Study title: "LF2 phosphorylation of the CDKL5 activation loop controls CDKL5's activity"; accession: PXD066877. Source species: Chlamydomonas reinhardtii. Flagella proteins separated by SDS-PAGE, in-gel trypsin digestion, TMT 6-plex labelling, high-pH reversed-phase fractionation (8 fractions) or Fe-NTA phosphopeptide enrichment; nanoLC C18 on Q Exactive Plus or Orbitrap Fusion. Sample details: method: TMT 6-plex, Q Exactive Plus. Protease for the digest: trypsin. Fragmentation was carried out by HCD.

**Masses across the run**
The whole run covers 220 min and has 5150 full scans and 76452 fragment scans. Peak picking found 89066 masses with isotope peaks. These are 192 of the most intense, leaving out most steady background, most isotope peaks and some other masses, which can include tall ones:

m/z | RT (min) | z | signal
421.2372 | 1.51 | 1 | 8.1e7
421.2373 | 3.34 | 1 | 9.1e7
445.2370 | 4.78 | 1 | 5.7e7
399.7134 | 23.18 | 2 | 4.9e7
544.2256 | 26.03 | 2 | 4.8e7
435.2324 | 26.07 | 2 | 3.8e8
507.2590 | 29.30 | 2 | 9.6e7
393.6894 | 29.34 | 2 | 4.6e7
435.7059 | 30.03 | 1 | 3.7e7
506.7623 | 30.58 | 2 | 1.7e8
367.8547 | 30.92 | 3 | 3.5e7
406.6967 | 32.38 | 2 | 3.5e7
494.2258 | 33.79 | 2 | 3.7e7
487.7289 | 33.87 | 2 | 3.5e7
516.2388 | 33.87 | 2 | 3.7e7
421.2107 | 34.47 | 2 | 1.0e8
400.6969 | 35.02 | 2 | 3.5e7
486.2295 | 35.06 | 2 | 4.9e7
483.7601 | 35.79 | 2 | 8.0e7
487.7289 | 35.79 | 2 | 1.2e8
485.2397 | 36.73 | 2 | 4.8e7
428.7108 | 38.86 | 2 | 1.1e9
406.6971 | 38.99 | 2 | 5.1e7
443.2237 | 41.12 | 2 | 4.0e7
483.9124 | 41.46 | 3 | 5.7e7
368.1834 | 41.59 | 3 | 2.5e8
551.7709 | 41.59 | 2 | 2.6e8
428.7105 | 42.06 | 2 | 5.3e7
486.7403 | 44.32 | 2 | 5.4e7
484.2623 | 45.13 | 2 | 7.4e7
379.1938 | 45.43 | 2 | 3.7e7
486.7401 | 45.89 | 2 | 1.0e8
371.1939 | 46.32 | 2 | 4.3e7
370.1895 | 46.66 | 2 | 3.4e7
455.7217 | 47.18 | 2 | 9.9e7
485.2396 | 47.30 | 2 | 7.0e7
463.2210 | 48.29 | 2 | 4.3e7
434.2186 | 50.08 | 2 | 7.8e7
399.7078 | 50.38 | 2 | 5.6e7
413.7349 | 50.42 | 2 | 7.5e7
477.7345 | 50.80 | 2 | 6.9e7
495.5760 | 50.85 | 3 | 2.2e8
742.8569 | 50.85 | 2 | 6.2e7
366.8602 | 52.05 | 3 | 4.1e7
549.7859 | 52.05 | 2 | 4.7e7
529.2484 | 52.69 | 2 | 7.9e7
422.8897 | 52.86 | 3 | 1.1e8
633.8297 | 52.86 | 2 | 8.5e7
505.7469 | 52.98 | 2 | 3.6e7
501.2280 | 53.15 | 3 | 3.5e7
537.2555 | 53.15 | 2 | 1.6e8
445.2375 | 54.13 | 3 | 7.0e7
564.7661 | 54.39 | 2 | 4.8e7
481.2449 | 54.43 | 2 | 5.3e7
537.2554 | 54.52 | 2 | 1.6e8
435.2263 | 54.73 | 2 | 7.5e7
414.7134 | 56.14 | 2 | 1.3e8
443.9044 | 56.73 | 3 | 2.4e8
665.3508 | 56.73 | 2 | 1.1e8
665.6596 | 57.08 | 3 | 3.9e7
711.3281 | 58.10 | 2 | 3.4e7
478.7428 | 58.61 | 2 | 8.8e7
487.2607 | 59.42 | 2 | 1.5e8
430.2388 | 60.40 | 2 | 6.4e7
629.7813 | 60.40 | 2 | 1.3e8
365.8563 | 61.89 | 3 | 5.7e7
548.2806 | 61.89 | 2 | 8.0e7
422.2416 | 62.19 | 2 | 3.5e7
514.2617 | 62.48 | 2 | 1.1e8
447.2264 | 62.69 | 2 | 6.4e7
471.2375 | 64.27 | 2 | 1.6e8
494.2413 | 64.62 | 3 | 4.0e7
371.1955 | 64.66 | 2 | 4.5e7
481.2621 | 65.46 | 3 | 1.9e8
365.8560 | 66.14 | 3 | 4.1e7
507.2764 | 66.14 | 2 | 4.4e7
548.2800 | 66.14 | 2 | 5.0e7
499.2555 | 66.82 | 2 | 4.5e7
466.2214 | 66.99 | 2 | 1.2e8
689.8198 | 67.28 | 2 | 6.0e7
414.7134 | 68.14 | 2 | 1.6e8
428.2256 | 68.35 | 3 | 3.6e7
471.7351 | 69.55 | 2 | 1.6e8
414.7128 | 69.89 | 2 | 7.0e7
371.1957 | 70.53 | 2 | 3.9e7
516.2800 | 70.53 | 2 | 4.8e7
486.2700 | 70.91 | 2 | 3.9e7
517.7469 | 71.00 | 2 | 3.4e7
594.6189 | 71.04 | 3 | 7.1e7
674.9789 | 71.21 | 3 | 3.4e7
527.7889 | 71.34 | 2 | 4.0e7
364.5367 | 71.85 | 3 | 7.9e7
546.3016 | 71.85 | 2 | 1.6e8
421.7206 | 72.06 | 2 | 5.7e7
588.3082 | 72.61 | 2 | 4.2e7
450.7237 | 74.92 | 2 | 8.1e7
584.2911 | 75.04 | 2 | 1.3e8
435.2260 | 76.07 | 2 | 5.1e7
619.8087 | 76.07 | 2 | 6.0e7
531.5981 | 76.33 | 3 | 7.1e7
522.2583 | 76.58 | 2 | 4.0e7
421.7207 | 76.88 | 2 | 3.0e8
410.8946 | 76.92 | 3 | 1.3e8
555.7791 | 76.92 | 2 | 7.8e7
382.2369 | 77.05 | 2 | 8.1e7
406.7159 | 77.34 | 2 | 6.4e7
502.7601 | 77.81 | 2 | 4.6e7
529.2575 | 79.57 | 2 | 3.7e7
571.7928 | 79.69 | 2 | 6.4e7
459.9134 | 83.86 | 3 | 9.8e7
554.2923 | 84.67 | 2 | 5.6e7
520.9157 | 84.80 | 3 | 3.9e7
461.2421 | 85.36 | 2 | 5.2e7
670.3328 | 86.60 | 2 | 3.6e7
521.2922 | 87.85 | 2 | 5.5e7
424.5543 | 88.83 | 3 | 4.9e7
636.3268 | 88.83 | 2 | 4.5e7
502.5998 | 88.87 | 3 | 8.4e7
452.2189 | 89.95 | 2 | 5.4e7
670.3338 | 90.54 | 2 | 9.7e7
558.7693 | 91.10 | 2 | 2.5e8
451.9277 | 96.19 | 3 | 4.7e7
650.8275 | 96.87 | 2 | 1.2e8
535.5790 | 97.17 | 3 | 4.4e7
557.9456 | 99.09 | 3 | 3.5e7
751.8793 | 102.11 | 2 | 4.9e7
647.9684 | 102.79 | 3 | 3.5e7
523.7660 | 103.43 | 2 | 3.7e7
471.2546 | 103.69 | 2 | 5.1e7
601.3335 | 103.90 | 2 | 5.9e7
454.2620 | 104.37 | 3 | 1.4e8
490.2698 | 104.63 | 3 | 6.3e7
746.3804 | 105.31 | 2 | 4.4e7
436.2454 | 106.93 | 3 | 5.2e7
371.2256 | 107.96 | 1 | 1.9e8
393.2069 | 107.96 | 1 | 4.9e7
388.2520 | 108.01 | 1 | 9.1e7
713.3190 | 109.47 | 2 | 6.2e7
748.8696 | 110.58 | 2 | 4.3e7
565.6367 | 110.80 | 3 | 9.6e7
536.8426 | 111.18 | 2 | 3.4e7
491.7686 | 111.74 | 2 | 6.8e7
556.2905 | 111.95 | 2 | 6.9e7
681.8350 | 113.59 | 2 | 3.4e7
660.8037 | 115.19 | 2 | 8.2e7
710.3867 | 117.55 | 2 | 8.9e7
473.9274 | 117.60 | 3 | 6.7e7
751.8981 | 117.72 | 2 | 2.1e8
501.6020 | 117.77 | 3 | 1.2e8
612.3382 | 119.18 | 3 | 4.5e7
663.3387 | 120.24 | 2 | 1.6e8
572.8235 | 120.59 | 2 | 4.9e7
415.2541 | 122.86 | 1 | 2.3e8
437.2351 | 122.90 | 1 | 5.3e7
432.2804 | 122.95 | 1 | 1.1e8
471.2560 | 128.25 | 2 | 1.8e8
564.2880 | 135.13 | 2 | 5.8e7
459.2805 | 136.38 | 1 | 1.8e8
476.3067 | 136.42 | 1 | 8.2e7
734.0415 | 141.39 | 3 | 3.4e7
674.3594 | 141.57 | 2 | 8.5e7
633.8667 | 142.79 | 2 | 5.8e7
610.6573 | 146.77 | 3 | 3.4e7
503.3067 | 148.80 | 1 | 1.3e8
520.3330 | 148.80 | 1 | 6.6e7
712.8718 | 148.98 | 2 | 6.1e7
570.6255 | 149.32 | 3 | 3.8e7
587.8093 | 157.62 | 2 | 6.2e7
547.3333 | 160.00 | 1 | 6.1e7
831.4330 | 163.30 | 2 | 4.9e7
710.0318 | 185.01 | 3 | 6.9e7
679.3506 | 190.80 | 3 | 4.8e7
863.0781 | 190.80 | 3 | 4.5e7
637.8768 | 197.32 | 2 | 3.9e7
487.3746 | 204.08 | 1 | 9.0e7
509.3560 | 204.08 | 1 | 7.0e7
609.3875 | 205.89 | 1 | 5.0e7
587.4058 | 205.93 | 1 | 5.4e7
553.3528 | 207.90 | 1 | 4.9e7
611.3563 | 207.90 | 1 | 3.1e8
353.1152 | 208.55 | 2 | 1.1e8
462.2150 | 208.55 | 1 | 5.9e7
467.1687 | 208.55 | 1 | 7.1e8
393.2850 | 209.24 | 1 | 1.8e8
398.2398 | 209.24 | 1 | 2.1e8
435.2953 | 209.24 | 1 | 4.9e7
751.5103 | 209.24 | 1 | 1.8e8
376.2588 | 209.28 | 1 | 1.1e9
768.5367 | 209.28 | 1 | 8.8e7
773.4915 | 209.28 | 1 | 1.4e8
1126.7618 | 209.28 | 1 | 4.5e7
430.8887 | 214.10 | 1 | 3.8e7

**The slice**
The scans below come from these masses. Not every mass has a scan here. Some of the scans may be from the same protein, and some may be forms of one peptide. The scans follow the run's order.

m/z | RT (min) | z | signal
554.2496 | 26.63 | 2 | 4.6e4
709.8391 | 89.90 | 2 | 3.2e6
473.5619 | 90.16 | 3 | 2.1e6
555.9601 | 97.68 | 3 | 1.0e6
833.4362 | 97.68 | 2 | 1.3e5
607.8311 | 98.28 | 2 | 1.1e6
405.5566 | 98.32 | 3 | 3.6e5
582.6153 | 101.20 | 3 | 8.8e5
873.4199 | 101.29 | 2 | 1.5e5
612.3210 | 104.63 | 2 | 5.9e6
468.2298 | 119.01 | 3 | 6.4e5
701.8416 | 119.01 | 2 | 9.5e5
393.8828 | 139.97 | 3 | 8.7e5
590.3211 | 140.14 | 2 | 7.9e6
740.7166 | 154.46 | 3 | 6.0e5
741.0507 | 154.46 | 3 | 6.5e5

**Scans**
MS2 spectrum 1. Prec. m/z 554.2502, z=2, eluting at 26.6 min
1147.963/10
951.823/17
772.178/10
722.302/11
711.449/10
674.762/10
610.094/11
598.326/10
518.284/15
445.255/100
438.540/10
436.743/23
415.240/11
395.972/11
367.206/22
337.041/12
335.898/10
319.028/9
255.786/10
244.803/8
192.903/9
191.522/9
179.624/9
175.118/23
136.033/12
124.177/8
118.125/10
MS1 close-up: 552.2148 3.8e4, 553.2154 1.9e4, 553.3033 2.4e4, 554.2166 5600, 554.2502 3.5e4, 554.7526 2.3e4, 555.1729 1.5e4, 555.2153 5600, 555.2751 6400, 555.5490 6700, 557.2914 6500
Putative peptide: unknown

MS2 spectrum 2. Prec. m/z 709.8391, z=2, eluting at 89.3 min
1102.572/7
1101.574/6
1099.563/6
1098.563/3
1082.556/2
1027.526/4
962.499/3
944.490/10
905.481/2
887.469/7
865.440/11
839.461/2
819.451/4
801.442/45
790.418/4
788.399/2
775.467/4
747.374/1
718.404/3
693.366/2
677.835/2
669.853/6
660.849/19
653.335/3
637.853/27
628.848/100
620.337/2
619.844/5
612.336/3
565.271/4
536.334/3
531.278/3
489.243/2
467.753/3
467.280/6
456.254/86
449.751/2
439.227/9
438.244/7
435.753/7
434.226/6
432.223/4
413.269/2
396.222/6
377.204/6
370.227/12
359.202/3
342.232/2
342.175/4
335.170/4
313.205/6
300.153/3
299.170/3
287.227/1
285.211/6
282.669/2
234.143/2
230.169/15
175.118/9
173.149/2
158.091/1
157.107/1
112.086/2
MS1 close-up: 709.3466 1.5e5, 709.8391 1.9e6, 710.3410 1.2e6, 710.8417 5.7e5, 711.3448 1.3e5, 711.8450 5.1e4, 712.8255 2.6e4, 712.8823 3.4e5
Putative peptide: [TMT6plex]-M[Oxidation]GPPPGT[Phospho]PPSR - confident
From: EF-hand domain-containing protein (CHLRE_16g678350v5, A0A2K3CV82)
Marked peaks: 112.086 [immonium R-NH3], 157.107 [y(1)-H2O+], 158.091 [y(1)-NH3+], 175.118 [y(1)+], 230.169 [intact tag], 342.175 [y(3)-NH3+], 359.202 [y(3)+], 370.227 [b(2)-CH4SO+], 377.204 [b(1)+], 434.226 [b(2)+], 438.244 [y(4)-H2O+], 439.227 [y(4)-NH3+], 456.254 [y(4)+], 467.280 [b(3)-CH4SO+], 531.278 [b(3)+], 660.849 [p-H3PO4++], 677.835 [p-CH4SO++], 693.366 [y(7)-H3PO4+], 718.404 [b(6)-CH4SO+], 790.418 [y(8)-H3PO4+], 865.440 [b(7)-H3PO4+], 887.469 [y(9)-H3PO4+], 944.490 [y(10)-H3PO4+], 962.499 [b(8)-H3PO4+]

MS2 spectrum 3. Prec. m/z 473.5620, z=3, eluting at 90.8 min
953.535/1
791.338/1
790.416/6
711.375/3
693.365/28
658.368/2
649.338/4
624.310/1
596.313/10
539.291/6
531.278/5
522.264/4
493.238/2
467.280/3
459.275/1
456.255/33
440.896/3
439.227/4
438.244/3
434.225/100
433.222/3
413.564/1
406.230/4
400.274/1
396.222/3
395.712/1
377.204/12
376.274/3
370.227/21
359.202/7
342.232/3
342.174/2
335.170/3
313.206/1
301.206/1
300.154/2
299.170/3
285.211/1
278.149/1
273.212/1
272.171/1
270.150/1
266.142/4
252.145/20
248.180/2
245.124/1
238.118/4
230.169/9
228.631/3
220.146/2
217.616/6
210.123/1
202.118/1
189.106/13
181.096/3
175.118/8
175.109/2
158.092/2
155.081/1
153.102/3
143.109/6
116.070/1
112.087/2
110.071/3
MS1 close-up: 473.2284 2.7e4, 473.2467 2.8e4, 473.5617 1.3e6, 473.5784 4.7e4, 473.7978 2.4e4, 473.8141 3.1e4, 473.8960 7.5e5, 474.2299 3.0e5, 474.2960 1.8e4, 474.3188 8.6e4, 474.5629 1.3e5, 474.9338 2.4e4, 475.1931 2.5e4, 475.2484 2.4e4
The same neutral mass as scan 2, at another charge, but 2 min later. Recurring here: scan 2's b(1)+, b(2)+, b(3)+, y(1)+, y(3)+ and y(4)+.
Putative peptide: [TMT6plex]-M[Oxidation]GPPPGT[Phospho]PPSR - confident
From: EF-hand domain-containing protein (CHLRE_16g678350v5, A0A2K3CV82)
Marked peaks: 112.087 [immonium R-NH3], 155.081 [GP internal], 158.092 [y(1)-NH3+], 175.118 [y(1)+], 228.631 [y(4)++], 230.169 [intact tag], 245.124 [y(2)-NH3+], 270.150 [y(5)-H3PO4++], 342.174 [y(3)-NH3+], 359.202 [y(3)+], 370.227 [b(2)-CH4SO+], 377.204 [b(1)+], 395.712 [y(8)-H3PO4++], 406.230 [a(2)+], 434.225 [b(2)+], 438.244 [y(4)-H2O+], 439.227 [y(4)-NH3+], 456.255 [y(4)+], 467.280 [b(3)-CH4SO+], 531.278 [b(3)+], 539.291 [y(5)-H3PO4+], 596.313 [y(6)-H3PO4+], 693.365 [y(7)-H3PO4+], 790.416 [y(8)-H3PO4+], 791.338 [y(7)+]

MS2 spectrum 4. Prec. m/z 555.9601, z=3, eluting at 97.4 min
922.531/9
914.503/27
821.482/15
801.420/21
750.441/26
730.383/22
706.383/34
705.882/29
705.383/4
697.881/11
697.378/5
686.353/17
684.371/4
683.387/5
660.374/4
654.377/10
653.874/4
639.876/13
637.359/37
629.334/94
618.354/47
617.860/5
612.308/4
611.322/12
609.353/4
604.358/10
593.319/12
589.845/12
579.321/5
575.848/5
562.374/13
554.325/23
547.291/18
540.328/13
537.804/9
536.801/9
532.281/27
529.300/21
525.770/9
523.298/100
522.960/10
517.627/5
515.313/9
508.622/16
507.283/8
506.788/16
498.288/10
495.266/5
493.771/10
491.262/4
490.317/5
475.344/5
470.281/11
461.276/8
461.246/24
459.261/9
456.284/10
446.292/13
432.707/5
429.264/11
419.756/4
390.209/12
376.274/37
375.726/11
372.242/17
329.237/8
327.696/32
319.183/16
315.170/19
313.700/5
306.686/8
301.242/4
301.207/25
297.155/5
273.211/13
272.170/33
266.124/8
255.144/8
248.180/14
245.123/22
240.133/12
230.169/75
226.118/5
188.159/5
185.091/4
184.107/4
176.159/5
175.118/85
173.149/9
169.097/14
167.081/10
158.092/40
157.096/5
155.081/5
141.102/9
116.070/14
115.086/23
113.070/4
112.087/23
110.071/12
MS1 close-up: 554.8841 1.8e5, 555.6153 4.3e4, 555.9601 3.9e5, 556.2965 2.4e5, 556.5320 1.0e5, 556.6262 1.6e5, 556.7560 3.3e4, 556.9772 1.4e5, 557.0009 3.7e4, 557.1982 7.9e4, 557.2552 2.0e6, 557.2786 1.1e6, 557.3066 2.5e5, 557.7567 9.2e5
Putative peptide: [TMT6plex]-AAGS[Phospho]RLATPAAGASR - confident
From: EF-hand domain-containing protein (CHLRE_16g678350v5, A0A2K3CV82)
Marked peaks: 112.087 [immonium R-NH3], 141.102 [PA-CO internal], 158.092 [y(1)-NH3+], 169.097 [PA internal], 175.118 [y(1)+], 230.169 [intact tag], 240.133 [PAA internal], 245.123 [y(2)-NH3+], 273.211 [a(1)+], 297.155 [PAAG internal], 301.207 [b(1)+], 315.170 [y(7)++], 327.696 [b(5)-H3PO4++], 372.242 [b(2)+], 390.209 [y(4)+], 419.756 [b(7)-H3PO4++], 429.264 [b(3)+], 461.246 [y(5)+], 470.281 [b(8)-H3PO4++], 498.288 [b(4)-H3PO4+], 523.298 [p-H3PO4+++], 532.281 [y(6)+], 554.325 [b(10)-H3PO4++], 589.845 [b(11)-H3PO4++], 611.322 [y(7)-H2O+], 612.308 [y(7)-NH3+], 618.354 [b(12)-H3PO4++], 629.334 [y(7)+], 653.874 [b(13)-H3PO4++], 730.383 [y(8)+], 801.420 [y(9)+], 914.503 [y(10)+]

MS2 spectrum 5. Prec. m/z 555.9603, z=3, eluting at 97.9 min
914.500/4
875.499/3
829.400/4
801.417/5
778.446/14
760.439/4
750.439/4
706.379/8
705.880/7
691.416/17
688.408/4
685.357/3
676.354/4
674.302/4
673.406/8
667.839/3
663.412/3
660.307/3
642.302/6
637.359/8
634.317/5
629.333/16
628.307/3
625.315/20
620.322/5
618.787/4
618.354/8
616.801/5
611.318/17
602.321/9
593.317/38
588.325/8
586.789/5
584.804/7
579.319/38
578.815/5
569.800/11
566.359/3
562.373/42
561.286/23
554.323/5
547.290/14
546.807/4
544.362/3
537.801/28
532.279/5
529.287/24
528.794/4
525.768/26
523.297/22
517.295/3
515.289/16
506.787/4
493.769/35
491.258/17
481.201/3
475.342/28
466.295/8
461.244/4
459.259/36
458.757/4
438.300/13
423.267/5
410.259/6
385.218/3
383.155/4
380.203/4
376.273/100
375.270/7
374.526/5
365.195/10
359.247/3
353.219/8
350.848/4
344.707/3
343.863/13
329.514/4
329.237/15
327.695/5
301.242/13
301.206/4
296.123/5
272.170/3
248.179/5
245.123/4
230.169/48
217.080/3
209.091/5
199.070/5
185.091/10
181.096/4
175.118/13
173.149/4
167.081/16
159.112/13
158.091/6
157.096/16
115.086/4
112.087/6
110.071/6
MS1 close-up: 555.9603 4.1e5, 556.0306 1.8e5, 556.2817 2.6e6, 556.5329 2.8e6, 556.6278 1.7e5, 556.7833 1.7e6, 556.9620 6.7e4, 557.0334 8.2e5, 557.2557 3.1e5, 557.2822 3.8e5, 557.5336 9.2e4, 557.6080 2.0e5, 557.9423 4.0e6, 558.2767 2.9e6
Same precursor as scan 4. Recurring here: scan 4's b(1)+, y(1)+, y(5)+, y(6)+, y(7)+, y(9)+ and y(10)+.
Putative peptide: [TMT6plex]-AAGS[Phospho]RLATPAAGASR - fairly confident
From: EF-hand domain-containing protein (CHLRE_16g678350v5, A0A2K3CV82)
Marked peaks: 112.087 [immonium R-NH3], 158.091 [y(1)-NH3+], 175.118 [y(1)+], 230.169 [intact tag], 245.123 [y(2)-NH3+], 301.206 [b(1)+], 327.695 [b(5)-H3PO4++], 461.244 [y(5)+], 523.297 [p-H3PO4+++], 532.279 [y(6)+], 554.323 [b(10)-H3PO4++], 611.318 [y(7)-H2O+], 618.354 [b(12)-H3PO4++], 629.333 [y(7)+], 801.417 [y(9)+], 914.500 [y(10)+]

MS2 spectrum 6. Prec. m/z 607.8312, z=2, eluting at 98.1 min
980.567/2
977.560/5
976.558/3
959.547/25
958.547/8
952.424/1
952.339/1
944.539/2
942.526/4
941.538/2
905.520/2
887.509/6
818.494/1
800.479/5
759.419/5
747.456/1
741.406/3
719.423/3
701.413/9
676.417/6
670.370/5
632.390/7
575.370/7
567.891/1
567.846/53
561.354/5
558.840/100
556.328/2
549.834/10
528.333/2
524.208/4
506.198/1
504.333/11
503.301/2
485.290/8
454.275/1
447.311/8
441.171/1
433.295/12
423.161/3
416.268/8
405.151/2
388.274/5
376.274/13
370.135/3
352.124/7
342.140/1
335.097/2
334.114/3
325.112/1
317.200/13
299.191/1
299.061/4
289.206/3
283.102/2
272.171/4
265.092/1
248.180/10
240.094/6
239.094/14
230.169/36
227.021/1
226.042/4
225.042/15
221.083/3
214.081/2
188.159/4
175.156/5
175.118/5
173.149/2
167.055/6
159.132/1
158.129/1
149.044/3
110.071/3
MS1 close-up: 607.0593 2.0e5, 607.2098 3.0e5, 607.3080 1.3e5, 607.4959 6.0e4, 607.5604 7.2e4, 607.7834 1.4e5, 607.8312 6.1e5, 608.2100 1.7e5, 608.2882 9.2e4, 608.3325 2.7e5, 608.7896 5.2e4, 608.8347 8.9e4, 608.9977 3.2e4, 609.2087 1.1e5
Putative peptide: [TMT6plex]-SVS[Phospho]ANAK[TMT6plex] - fairly confident
From: Uncharacterized protein (CHLRE_07g340000v5, A0A2K3DKH8)
Marked peaks: 230.169 [intact tag], 289.206 [a(1)+], 317.200 [b(1)+], 376.274 [y(1)+], 388.274 [a(2)+], 416.268 [b(2)+], 447.311 [y(2)+], 485.290 [b(3)-H3PO4+], 556.328 [b(4)-H3PO4+], 558.840 [p-H3PO4++], 561.354 [y(3)+], 632.390 [y(4)+], 670.370 [b(5)-H3PO4+], 701.413 [y(5)-H3PO4+], 741.406 [b(6)-H3PO4+], 800.479 [y(6)-H3PO4+]

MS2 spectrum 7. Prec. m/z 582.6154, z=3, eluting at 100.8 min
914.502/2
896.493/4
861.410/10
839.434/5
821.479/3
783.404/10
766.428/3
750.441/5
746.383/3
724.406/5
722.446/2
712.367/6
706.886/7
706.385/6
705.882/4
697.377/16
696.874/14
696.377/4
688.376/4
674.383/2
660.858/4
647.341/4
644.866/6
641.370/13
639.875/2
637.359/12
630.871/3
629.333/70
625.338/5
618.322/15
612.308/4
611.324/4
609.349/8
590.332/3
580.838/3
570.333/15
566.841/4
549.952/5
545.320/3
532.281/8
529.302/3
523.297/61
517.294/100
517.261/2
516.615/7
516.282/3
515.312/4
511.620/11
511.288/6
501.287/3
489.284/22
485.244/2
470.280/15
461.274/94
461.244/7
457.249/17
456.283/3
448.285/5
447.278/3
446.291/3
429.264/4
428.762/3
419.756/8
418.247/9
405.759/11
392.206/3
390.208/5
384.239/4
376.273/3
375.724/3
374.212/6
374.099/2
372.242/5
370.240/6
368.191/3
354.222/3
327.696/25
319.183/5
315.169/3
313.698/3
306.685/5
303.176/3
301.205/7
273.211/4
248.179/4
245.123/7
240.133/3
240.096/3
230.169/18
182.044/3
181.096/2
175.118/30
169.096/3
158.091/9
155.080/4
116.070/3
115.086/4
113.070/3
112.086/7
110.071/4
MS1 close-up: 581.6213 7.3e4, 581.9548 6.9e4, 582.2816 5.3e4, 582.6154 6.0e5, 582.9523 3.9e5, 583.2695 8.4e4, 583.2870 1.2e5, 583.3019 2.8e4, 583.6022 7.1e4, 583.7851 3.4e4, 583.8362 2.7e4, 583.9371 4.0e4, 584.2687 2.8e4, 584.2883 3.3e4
Against scan 5, the neutral mass is about 79.97 Da heavier. The peaks in common include scan 5's b(1)+, y(1)+, y(5)+, y(6)+ and y(7)+.
Putative peptide: [TMT6plex]-AAGS[Phospho]RLAT[Phospho]PAAGASR - confident
From: EF-hand domain-containing protein (CHLRE_16g678350v5, A0A2K3CV82)
Marked peaks: 112.086 [immonium R-NH3], 158.091 [y(1)-NH3+], 175.118 [y(1)+], 230.169 [intact tag], 240.133 [PAA internal], 245.123 [y(2)-NH3+], 273.211 [a(1)+], 301.205 [b(1)+], 315.169 [y(7)++], 327.696 [b(5)-H3PO4++], 368.191 [PAAGA internal], 372.242 [b(2)+], 384.239 [b(6)-H3PO4++], 390.208 [y(4)+], 392.206 [y(9)-H3PO4++], 419.756 [b(7)-H3PO4++], 429.264 [b(3)+], 461.244 [y(5)+], 532.281 [y(6)+], 549.952 [p-H3PO4+++], 611.324 [y(7)-H2O+], 612.308 [y(7)-NH3+], 629.333 [y(7)+], 712.367 [y(8)-H3PO4+], 783.404 [y(9)-H3PO4+], 896.493 [y(10)-H3PO4+]

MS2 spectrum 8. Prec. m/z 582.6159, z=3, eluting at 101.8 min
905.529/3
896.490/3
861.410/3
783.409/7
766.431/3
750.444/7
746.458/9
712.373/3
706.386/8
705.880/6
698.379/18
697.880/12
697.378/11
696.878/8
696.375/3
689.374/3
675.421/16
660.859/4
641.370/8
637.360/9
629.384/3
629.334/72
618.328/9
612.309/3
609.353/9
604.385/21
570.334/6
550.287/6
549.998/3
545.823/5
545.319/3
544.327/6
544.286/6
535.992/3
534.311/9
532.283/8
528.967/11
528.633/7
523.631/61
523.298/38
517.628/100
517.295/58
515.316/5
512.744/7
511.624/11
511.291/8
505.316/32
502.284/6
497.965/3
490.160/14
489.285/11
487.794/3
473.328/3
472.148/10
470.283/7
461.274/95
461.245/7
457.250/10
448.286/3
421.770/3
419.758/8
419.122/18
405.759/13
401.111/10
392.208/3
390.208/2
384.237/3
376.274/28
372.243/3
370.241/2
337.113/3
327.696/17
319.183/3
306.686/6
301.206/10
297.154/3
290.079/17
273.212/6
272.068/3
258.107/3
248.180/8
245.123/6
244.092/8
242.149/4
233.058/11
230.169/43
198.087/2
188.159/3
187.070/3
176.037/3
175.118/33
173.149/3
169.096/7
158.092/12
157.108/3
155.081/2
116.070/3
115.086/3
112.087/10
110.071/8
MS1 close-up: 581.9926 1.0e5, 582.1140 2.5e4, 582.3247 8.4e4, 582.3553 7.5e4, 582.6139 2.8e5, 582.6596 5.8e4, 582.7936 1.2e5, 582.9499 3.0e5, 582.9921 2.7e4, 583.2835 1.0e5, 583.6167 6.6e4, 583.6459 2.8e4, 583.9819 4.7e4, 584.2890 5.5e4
Same precursor as scan 7. Shared peaks include that scan's b(1)+, b(2)+, y(1)+, y(4)+, y(5)+, y(6)+ and y(7)+.
Putative peptide: [TMT6plex]-AAGS[Phospho]RLAT[Phospho]PAAGASR - confident
From: EF-hand domain-containing protein (CHLRE_16g678350v5, A0A2K3CV82)
Marked peaks: 112.087 [immonium R-NH3], 157.108 [y(1)-H2O+], 158.092 [y(1)-NH3+], 175.118 [y(1)+], 230.169 [intact tag], 245.123 [y(2)-NH3+], 273.212 [a(1)+], 301.206 [b(1)+], 327.696 [b(5)-H3PO4++], 372.243 [b(2)+], 384.237 [b(6)-H3PO4++], 390.208 [y(4)+], 392.208 [y(9)-H3PO4++], 419.758 [b(7)-H3PO4++], 461.245 [y(5)+], 532.283 [y(6)+], 612.309 [y(7)-NH3+], 629.334 [y(7)+], 712.373 [y(8)-H3PO4+], 783.409 [y(9)-H3PO4+], 896.490 [y(10)-H3PO4+]

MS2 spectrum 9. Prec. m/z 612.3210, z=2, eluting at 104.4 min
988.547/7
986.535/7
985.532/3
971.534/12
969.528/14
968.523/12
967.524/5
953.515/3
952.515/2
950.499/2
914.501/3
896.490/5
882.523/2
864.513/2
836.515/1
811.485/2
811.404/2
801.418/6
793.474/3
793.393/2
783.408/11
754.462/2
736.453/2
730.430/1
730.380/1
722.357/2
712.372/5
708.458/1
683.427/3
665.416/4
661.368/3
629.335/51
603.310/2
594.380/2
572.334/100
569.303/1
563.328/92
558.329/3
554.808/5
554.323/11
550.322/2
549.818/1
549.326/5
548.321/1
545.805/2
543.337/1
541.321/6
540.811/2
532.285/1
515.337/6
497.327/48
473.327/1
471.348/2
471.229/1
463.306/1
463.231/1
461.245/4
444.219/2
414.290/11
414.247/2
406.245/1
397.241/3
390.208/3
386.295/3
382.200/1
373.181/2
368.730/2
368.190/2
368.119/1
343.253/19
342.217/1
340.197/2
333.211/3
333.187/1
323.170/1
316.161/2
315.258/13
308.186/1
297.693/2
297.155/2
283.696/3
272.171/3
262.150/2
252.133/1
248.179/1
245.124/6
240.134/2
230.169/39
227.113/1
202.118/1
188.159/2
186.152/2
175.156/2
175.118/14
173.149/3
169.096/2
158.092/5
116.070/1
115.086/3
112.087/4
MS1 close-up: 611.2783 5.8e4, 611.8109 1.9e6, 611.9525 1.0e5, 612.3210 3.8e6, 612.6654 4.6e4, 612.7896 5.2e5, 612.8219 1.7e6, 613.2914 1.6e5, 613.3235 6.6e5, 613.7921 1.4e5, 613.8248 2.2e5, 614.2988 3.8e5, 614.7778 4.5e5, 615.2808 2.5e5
Relative to scan 4, the neutral mass is about 442.23 Da lighter. The peaks in common include that scan's y(1)+, y(4)+, y(5)+, y(6)+ and y(7)+.
Putative peptide: [TMT6plex]-LAT[Phospho]PAAGASR - confident
From: EF-hand domain-containing protein (CHLRE_16g678350v5, A0A2K3CV82)
Marked peaks: 112.087 [immonium R-NH3], 158.092 [y(1)-NH3+], 169.096 [PA internal], 175.118 [y(1)+], 230.169 [intact tag], 240.134 [PAA internal], 245.124 [y(2)-NH3+], 262.150 [y(2)+], 297.155 [PAAG internal], 315.258 [a(1)+], 316.161 [y(3)-NH3+], 333.187 [y(3)+], 343.253 [b(1)+], 368.190 [PAAGA internal], 373.181 [y(4)-NH3+], 386.295 [a(2)+], 390.208 [y(4)+], 414.290 [b(2)+], 444.219 [y(5)-NH3+], 461.245 [y(5)+], 497.327 [b(3)-H3PO4+], 532.285 [y(6)+], 563.328 [p-H3PO4++], 594.380 [b(4)-H3PO4+], 603.310 [p-H2O++], 629.335 [y(7)+], 665.416 [b(5)-H3PO4+], 712.372 [y(8)-H3PO4+], 736.453 [b(6)-H3PO4+], 783.408 [y(9)-H3PO4+], 793.474 [b(7)-H3PO4+], 864.513 [b(8)-H3PO4+]

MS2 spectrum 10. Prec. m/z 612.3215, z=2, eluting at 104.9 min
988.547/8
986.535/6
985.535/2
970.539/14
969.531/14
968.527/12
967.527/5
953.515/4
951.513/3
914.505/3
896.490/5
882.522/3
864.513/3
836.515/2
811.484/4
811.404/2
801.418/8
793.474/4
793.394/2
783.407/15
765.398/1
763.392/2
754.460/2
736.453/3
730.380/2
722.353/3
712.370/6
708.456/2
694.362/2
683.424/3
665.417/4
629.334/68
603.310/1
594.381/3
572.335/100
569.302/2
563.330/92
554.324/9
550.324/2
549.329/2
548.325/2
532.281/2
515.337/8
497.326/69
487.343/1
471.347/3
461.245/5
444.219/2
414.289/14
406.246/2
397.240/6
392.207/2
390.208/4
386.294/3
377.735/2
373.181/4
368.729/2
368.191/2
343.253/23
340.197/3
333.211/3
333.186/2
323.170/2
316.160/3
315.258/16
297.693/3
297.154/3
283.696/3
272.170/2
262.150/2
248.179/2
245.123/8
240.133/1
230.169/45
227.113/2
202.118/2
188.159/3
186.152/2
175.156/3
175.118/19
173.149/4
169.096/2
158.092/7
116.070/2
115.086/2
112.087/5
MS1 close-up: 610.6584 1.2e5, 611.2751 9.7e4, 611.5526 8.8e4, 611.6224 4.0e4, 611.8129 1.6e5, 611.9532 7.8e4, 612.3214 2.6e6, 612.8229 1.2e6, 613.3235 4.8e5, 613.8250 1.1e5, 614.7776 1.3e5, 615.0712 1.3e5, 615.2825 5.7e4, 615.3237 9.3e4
The same precursor as scan 9. Recurring here: that scan's b(2)+, y(1)+, y(2)+, y(3)+, y(4)+, y(5)+, y(6)+ and y(7)+.
Putative peptide: [TMT6plex]-LAT[Phospho]PAAGASR - confident
From: EF-hand domain-containing protein (CHLRE_16g678350v5, A0A2K3CV82)
Marked peaks: 112.087 [immonium R-NH3], 158.092 [y(1)-NH3+], 169.096 [PA internal], 175.118 [y(1)+], 230.169 [intact tag], 240.133 [PAA internal], 245.123 [y(2)-NH3+], 262.150 [y(2)+], 297.154 [PAAG internal], 315.258 [a(1)+], 316.160 [y(3)-NH3+], 333.186 [y(3)+], 343.253 [b(1)+], 368.191 [PAAGA internal], 373.181 [y(4)-NH3+], 386.294 [a(2)+], 390.208 [y(4)+], 392.207 [y(9)-H3PO4++], 414.289 [b(2)+], 444.219 [y(5)-NH3+], 461.245 [y(5)+], 497.326 [b(3)-H3PO4+], 532.281 [y(6)+], 563.330 [p-H3PO4++], 594.381 [b(4)-H3PO4+], 603.310 [p-H2O++], 629.334 [y(7)+], 665.417 [b(5)-H3PO4+], 712.370 [y(8)-H3PO4+], 736.453 [b(6)-H3PO4+], 763.392 [b(5)+], 783.407 [y(9)-H3PO4+], 793.474 [b(7)-H3PO4+], 864.513 [b(8)-H3PO4+]

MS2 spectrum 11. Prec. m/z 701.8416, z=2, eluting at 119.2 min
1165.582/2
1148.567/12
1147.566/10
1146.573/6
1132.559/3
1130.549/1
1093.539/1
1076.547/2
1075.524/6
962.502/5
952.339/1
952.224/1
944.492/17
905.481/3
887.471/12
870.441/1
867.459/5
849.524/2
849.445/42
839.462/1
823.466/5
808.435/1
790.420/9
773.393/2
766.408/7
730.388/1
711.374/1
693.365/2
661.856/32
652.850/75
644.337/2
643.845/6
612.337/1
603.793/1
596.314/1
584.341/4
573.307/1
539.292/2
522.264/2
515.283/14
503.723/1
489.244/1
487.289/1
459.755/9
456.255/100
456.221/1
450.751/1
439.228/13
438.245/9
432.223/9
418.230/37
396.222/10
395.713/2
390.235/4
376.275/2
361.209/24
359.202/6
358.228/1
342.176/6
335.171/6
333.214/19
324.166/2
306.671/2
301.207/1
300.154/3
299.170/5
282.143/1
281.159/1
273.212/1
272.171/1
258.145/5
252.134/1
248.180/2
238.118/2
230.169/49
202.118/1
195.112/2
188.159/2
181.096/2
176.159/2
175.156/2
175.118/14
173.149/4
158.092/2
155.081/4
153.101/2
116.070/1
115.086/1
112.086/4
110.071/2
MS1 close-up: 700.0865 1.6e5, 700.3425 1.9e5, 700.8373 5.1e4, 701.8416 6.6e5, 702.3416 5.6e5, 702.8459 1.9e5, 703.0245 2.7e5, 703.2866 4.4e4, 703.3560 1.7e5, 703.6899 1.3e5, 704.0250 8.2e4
Relative to scan 2, this peptide measures about 16.00 Da lighter. Recurring here: scan 2's y(1)+, y(3)+ and y(4)+. Moved by the same mass: that scan's b(1)+ to 361.209, b(2)+ to 418.230, b(3)+ to 515.283.
Putative peptide: [TMT6plex]-MGPPPGT[Phospho]PPSR - confident
From: EF-hand domain-containing protein (CHLRE_16g678350v5, A0A2K3CV82)
Marked peaks: 112.086 [immonium R-NH3], 155.081 [GP internal], 158.092 [y(1)-NH3+], 175.118 [y(1)+], 195.112 [PP internal], 230.169 [intact tag], 252.134 [GPP internal], 282.143 [PPS internal], 333.214 [a(1)+], 342.176 [y(3)-NH3+], 359.202 [y(3)+], 361.209 [b(1)+], 390.235 [a(2)+], 395.713 [y(8)-H3PO4++], 418.230 [b(2)+], 438.245 [y(4)-H2O+], 439.228 [y(4)-NH3+], 456.255 [y(4)+], 487.289 [a(3)+], 515.283 [b(3)+], 539.292 [y(5)-H3PO4+], 584.341 [a(4)+], 596.314 [y(6)-H3PO4+], 612.337 [b(4)+], 652.850 [p-H3PO4++], 693.365 [y(7)-H3PO4+], 766.408 [b(6)+], 790.420 [y(8)-H3PO4+], 849.445 [b(7)-H3PO4+], 887.471 [y(9)-H3PO4+], 944.492 [y(10)-H3PO4+]

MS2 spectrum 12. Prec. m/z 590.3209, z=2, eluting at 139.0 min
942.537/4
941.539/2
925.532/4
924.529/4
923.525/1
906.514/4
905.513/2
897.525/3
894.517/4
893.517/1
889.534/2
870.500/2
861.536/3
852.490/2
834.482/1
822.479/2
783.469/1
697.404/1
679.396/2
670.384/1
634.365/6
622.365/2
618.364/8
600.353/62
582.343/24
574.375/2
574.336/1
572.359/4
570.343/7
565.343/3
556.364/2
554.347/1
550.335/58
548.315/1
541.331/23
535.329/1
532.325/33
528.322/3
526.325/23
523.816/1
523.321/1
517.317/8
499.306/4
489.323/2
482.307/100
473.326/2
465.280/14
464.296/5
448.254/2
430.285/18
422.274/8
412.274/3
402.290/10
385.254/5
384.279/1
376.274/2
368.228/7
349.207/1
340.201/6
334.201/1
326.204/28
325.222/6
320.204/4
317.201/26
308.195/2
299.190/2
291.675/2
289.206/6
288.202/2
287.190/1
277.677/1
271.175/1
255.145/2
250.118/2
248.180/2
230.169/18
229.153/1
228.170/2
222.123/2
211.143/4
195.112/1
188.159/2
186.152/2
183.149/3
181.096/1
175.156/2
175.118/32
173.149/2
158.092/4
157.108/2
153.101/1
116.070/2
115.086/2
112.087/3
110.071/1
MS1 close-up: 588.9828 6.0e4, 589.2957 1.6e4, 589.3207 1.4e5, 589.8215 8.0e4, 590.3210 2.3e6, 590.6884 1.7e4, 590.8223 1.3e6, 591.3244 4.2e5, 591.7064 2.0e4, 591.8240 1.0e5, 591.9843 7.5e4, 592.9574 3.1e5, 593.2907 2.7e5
Putative peptide: [TMT6plex]-SIST[Phospho]PPLR - confident
From: EF-hand domain-containing protein (CHLRE_16g678350v5, A0A2K3CV82)
Marked peaks: 112.087 [immonium R-NH3], 157.108 [y(1)-H2O+], 158.092 [y(1)-NH3+], 175.118 [y(1)+], 183.149 [PL-CO internal], 195.112 [PP internal], 211.143 [PL internal], 230.169 [intact tag], 271.175 [y(2)-NH3+], 288.202 [y(2)+], 289.206 [a(1)+], 308.195 [PPL internal], 317.201 [b(1)+], 368.228 [y(3)-NH3+], 385.254 [y(3)+], 402.290 [a(2)+], 412.274 [b(2)-H2O+], 430.285 [b(2)+], 464.296 [y(4)-H2O+], 465.280 [y(4)-NH3+], 482.307 [y(4)+], 489.323 [a(3)+], 499.306 [b(3)-H2O+], 517.317 [b(3)+], 541.331 [p-H3PO4++], 565.343 [y(5)-H3PO4+], 600.353 [b(4)-H3PO4+], 697.404 [b(5)-H3PO4+]

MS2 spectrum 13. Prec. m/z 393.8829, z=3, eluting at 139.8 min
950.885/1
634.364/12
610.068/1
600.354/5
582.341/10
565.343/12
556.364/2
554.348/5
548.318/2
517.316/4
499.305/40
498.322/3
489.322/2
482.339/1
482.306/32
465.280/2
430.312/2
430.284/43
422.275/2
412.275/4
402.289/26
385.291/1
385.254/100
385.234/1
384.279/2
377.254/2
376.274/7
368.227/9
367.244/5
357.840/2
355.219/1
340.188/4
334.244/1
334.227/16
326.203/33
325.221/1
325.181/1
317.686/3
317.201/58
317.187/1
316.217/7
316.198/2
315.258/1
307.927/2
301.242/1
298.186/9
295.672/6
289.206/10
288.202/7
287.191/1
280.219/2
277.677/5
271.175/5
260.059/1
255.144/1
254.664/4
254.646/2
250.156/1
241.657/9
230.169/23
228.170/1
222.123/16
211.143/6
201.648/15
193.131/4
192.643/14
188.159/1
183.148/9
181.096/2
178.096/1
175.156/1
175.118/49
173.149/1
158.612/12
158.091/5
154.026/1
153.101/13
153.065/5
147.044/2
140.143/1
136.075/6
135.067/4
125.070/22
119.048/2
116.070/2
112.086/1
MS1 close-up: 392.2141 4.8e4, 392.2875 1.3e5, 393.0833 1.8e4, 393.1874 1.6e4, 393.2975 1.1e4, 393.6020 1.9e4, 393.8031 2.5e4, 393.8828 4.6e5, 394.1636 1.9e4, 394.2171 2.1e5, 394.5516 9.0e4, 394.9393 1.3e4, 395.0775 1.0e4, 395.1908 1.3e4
Same neutral mass as scan 12, at another charge. Recurring here: that scan's b(1)+, b(2)+, b(3)+, y(1)+, y(2)+, y(3)+ and y(4)+.
Putative peptide: [TMT6plex]-SIST[Phospho]PPLR - fairly confident; else [TMT6plex]-SIS[Phospho]TPPLR - doubtful
From: EF-hand domain-containing protein (CHLRE_16g678350v5, A0A2K3CV82)
Marked peaks under the best match: 112.086 [immonium R-NH3], 158.091 [y(1)-NH3+], 175.118 [y(1)+], 183.148 [PL-CO internal], 193.131 [y(3)++], 211.143 [PL internal], 230.169 [intact tag], 241.657 [y(4)++], 271.175 [y(2)-NH3+], 288.202 [y(2)+], 289.206 [a(1)+], 317.201 [b(1)+], 367.244 [y(3)-H2O+], 368.227 [y(3)-NH3+], 385.254 [y(3)+], 402.289 [a(2)+], 412.275 [b(2)-H2O+], 430.284 [b(2)+], 465.280 [y(4)-NH3+], 482.306 [y(4)+], 489.322 [a(3)+], 499.305 [b(3)-H2O+], 517.316 [b(3)+], 565.343 [y(5)-H3PO4+], 600.354 [b(4)-H3PO4+]

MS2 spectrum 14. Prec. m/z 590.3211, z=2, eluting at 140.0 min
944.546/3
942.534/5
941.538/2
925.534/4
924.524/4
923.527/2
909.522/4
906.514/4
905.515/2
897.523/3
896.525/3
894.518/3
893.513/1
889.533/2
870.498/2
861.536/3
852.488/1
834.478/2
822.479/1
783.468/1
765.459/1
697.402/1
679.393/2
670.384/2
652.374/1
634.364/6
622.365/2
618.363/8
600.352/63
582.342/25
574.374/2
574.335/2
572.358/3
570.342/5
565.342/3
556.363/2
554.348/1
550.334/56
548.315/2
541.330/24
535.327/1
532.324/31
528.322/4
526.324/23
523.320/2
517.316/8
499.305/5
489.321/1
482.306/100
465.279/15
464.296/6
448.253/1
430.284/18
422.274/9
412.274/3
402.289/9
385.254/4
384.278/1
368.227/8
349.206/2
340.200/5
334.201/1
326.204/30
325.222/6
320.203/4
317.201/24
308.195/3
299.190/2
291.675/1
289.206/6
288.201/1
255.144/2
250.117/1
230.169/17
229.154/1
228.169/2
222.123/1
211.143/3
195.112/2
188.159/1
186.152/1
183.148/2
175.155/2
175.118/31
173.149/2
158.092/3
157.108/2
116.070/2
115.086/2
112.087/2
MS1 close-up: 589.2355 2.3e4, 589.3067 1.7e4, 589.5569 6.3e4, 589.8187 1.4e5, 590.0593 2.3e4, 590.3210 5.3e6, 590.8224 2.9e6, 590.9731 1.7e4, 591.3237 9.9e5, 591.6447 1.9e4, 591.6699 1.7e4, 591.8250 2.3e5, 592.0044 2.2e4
The same precursor as scan 12. Shared peaks include scan 12's b(1)+, b(2)+, b(3)+, y(1)+, y(2)+, y(3)+ and y(4)+.
Putative peptide: [TMT6plex]-SIST[Phospho]PPLR - confident
From: EF-hand domain-containing protein (CHLRE_16g678350v5, A0A2K3CV82)
Marked peaks: 112.087 [immonium R-NH3], 157.108 [y(1)-H2O+], 158.092 [y(1)-NH3+], 175.118 [y(1)+], 183.148 [PL-CO internal], 195.112 [PP internal], 211.143 [PL internal], 230.169 [intact tag], 288.201 [y(2)+], 289.206 [a(1)+], 308.195 [PPL internal], 317.201 [b(1)+], 368.227 [y(3)-NH3+], 385.254 [y(3)+], 402.289 [a(2)+], 412.274 [b(2)-H2O+], 430.284 [b(2)+], 464.296 [y(4)-H2O+], 465.279 [y(4)-NH3+], 482.306 [y(4)+], 489.321 [a(3)+], 499.305 [b(3)-H2O+], 517.316 [b(3)+], 541.330 [p-H3PO4++], 565.342 [y(5)-H3PO4+], 600.352 [b(4)-H3PO4+], 652.374 [y(6)-H3PO4+], 697.402 [b(5)-H3PO4+], 765.459 [y(7)-H3PO4+]

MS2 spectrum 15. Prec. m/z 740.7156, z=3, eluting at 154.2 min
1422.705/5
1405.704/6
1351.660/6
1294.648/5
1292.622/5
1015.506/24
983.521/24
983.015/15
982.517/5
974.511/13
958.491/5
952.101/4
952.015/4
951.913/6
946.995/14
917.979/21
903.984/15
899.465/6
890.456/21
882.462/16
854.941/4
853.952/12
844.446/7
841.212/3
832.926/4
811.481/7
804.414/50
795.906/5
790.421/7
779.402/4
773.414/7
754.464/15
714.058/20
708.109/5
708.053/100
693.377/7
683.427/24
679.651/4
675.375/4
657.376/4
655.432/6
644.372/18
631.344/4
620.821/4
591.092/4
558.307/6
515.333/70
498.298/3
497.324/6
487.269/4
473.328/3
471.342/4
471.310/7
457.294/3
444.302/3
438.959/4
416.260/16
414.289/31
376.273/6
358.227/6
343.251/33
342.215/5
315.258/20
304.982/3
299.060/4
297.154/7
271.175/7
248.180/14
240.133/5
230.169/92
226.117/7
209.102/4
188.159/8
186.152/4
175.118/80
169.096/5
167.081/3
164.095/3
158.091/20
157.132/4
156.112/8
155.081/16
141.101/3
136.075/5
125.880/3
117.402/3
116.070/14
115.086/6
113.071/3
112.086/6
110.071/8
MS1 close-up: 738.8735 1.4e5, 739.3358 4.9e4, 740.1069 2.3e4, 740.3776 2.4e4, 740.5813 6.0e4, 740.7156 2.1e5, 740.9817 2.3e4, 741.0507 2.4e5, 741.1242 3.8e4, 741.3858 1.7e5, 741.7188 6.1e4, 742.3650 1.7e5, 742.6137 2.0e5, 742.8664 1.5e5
Compared with scan 10, the neutral mass is about 996.50 Da heavier. Shared peaks include that scan's b(1)+, b(2)+ and y(1)+.
Putative peptide: [TMT6plex]-LATPAAGAS[Phospho]RGNAEEVGALR - confident
From: EF-hand domain-containing protein (CHLRE_16g678350v5, A0A2K3CV82)
Marked peaks: 112.086 [immonium R-NH3], 141.101 [PA-CO internal], 158.091 [y(1)-NH3+], 169.096 [PA internal], 175.118 [y(1)+], 230.169 [intact tag], 240.133 [PAA internal], 271.175 [y(2)-NH3+], 297.154 [PAAG internal], 315.258 [a(1)+], 342.215 [y(3)-NH3+], 343.251 [b(1)+], 414.289 [b(2)+], 416.260 [y(4)+], 497.324 [b(3)-H2O+], 498.298 [y(5)-NH3+], 515.333 [b(3)+], 620.821 [y(12)-H3PO4++], 644.372 [y(6)+], 655.432 [a(5)+], 675.375 [b(13)-H3PO4++], 683.427 [b(5)+], 708.053 [p-H3PO4+++], 754.464 [b(6)+], 773.414 [y(7)+], 804.414 [b(15)-H3PO4++], 811.481 [b(7)+], 844.446 [y(8)+], 853.952 [b(16)-H3PO4++], 854.941 [y(18)-H3PO4++], 882.462 [b(17)-H3PO4++], 890.456 [y(19)-H3PO4++], 917.979 [b(18)-H3PO4++], 958.491 [y(9)+], 974.511 [b(19)-H3PO4++], 1015.506 [y(10)+]

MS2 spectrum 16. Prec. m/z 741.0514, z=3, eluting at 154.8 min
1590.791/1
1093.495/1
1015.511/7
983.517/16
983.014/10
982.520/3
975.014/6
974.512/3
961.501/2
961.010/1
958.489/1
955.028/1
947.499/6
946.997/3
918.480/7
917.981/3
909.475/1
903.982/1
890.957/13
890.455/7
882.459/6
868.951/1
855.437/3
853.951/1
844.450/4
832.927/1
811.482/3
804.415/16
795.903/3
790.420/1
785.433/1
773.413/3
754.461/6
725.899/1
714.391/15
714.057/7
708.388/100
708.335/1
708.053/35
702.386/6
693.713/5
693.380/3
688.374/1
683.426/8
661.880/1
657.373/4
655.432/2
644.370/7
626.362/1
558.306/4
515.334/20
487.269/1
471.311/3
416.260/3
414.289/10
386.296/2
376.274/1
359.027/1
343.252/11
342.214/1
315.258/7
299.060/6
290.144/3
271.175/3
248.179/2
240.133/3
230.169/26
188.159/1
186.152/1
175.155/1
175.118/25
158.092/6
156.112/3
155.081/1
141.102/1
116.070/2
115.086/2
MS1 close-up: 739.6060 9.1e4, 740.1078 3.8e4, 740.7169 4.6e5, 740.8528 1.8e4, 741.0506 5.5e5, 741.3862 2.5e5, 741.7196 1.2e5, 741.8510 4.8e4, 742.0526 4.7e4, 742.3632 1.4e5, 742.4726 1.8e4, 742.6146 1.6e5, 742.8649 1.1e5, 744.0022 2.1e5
Putative peptide: [TMT6plex]-LATPAAGAS[Phospho]RGNAEEVGALR selected as M+1 - confident
From: EF-hand domain-containing protein (CHLRE_16g678350v5, A0A2K3CV82)
Marked peaks: 158.092 [y(1)-NH3+], 175.118 [y(1)+], 230.169 [intact tag], 240.133 [PAA internal], 271.175 [y(2)-NH3+], 315.258 [a(1)+], 342.214 [y(3)-NH3+], 343.252 [b(1)+], 386.296 [a(2)+], 414.289 [b(2)+], 416.260 [y(4)+], 515.334 [b(3)+], 626.362 [y(6)-H2O+], 644.370 [y(6)+], 655.432 [a(5)+], 683.426 [b(5)+], 708.053 [p-H3PO4+++], 708.388 [p-H3PO4+++ isotope], 754.461 [b(6)+], 773.413 [y(7)+], 804.415 [b(15)-H3PO4++], 811.482 [b(7)+], 844.450 [y(8)+], 853.951 [b(16)-H3PO4++], 882.459 [b(17)-H3PO4++], 890.455 [y(19)-H3PO4++], 890.957 [y(19)-H3PO4++ isotope], 917.981 [b(18)-H3PO4++], 918.480 [b(18)-H3PO4++ isotope], 958.489 [y(9)+], 974.512 [b(19)-H3PO4++], 975.014 [b(19)-H3PO4++ isotope], 1015.511 [y(10)+]

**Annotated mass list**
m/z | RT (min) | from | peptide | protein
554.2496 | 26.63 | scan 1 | unknown | -
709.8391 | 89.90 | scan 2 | [TMT6plex]-M[Oxidation]GPPPGT[Phospho]PPSR | EF-hand domain-containing protein (A0A2K3CV82)
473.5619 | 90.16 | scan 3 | [TMT6plex]-M[Oxidation]GPPPGT[Phospho]PPSR | EF-hand domain-containing protein (A0A2K3CV82)
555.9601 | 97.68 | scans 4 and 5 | [TMT6plex]-AAGS[Phospho]RLATPAAGASR | EF-hand domain-containing protein (A0A2K3CV82)
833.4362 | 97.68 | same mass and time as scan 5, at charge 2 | [TMT6plex]-AAGS[Phospho]RLATPAAGASR | EF-hand domain-containing protein (A0A2K3CV82)
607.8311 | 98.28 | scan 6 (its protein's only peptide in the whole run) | [TMT6plex]-SVS[Phospho]ANAK[TMT6plex] | Uncharacterized protein (A0A2K3DKH8) (rests on one peptide)
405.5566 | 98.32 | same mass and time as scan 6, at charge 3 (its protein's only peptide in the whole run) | [TMT6plex]-SVS[Phospho]ANAK[TMT6plex] | Uncharacterized protein (A0A2K3DKH8) (rests on one peptide)
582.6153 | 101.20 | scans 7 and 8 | [TMT6plex]-AAGS[Phospho]RLAT[Phospho]PAAGASR | EF-hand domain-containing protein (A0A2K3CV82)
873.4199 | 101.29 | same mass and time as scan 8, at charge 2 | [TMT6plex]-AAGS[Phospho]RLAT[Phospho]PAAGASR | EF-hand domain-containing protein (A0A2K3CV82)
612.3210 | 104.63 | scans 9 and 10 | [TMT6plex]-LAT[Phospho]PAAGASR | EF-hand domain-containing protein (A0A2K3CV82)
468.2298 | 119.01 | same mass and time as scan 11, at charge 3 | [TMT6plex]-MGPPPGT[Phospho]PPSR | EF-hand domain-containing protein (A0A2K3CV82)
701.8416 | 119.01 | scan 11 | [TMT6plex]-MGPPPGT[Phospho]PPSR | EF-hand domain-containing protein (A0A2K3CV82)
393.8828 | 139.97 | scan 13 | [TMT6plex]-SIST[Phospho]PPLR (site uncertain) | EF-hand domain-containing protein (A0A2K3CV82)
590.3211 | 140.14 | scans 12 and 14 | [TMT6plex]-SIST[Phospho]PPLR | EF-hand domain-containing protein (A0A2K3CV82)
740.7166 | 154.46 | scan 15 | [TMT6plex]-LATPAAGAS[Phospho]RGNAEEVGALR | EF-hand domain-containing protein (A0A2K3CV82)
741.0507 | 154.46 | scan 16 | [TMT6plex]-LATPAAGAS[Phospho]RGNAEEVGALR selected as M+1 | EF-hand domain-containing protein (A0A2K3CV82)

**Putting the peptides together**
- Scans 2, 3, 4, 5, 7, 8, 9, 10, 11, 12, 13, 14, 15 and 16: 5 peptides of EF-hand domain-containing protein (CHLRE_16g678350v5, A0A2K3CV82). These scans cover residues 45-69, 115-122 and 244-254 of its 507 residues.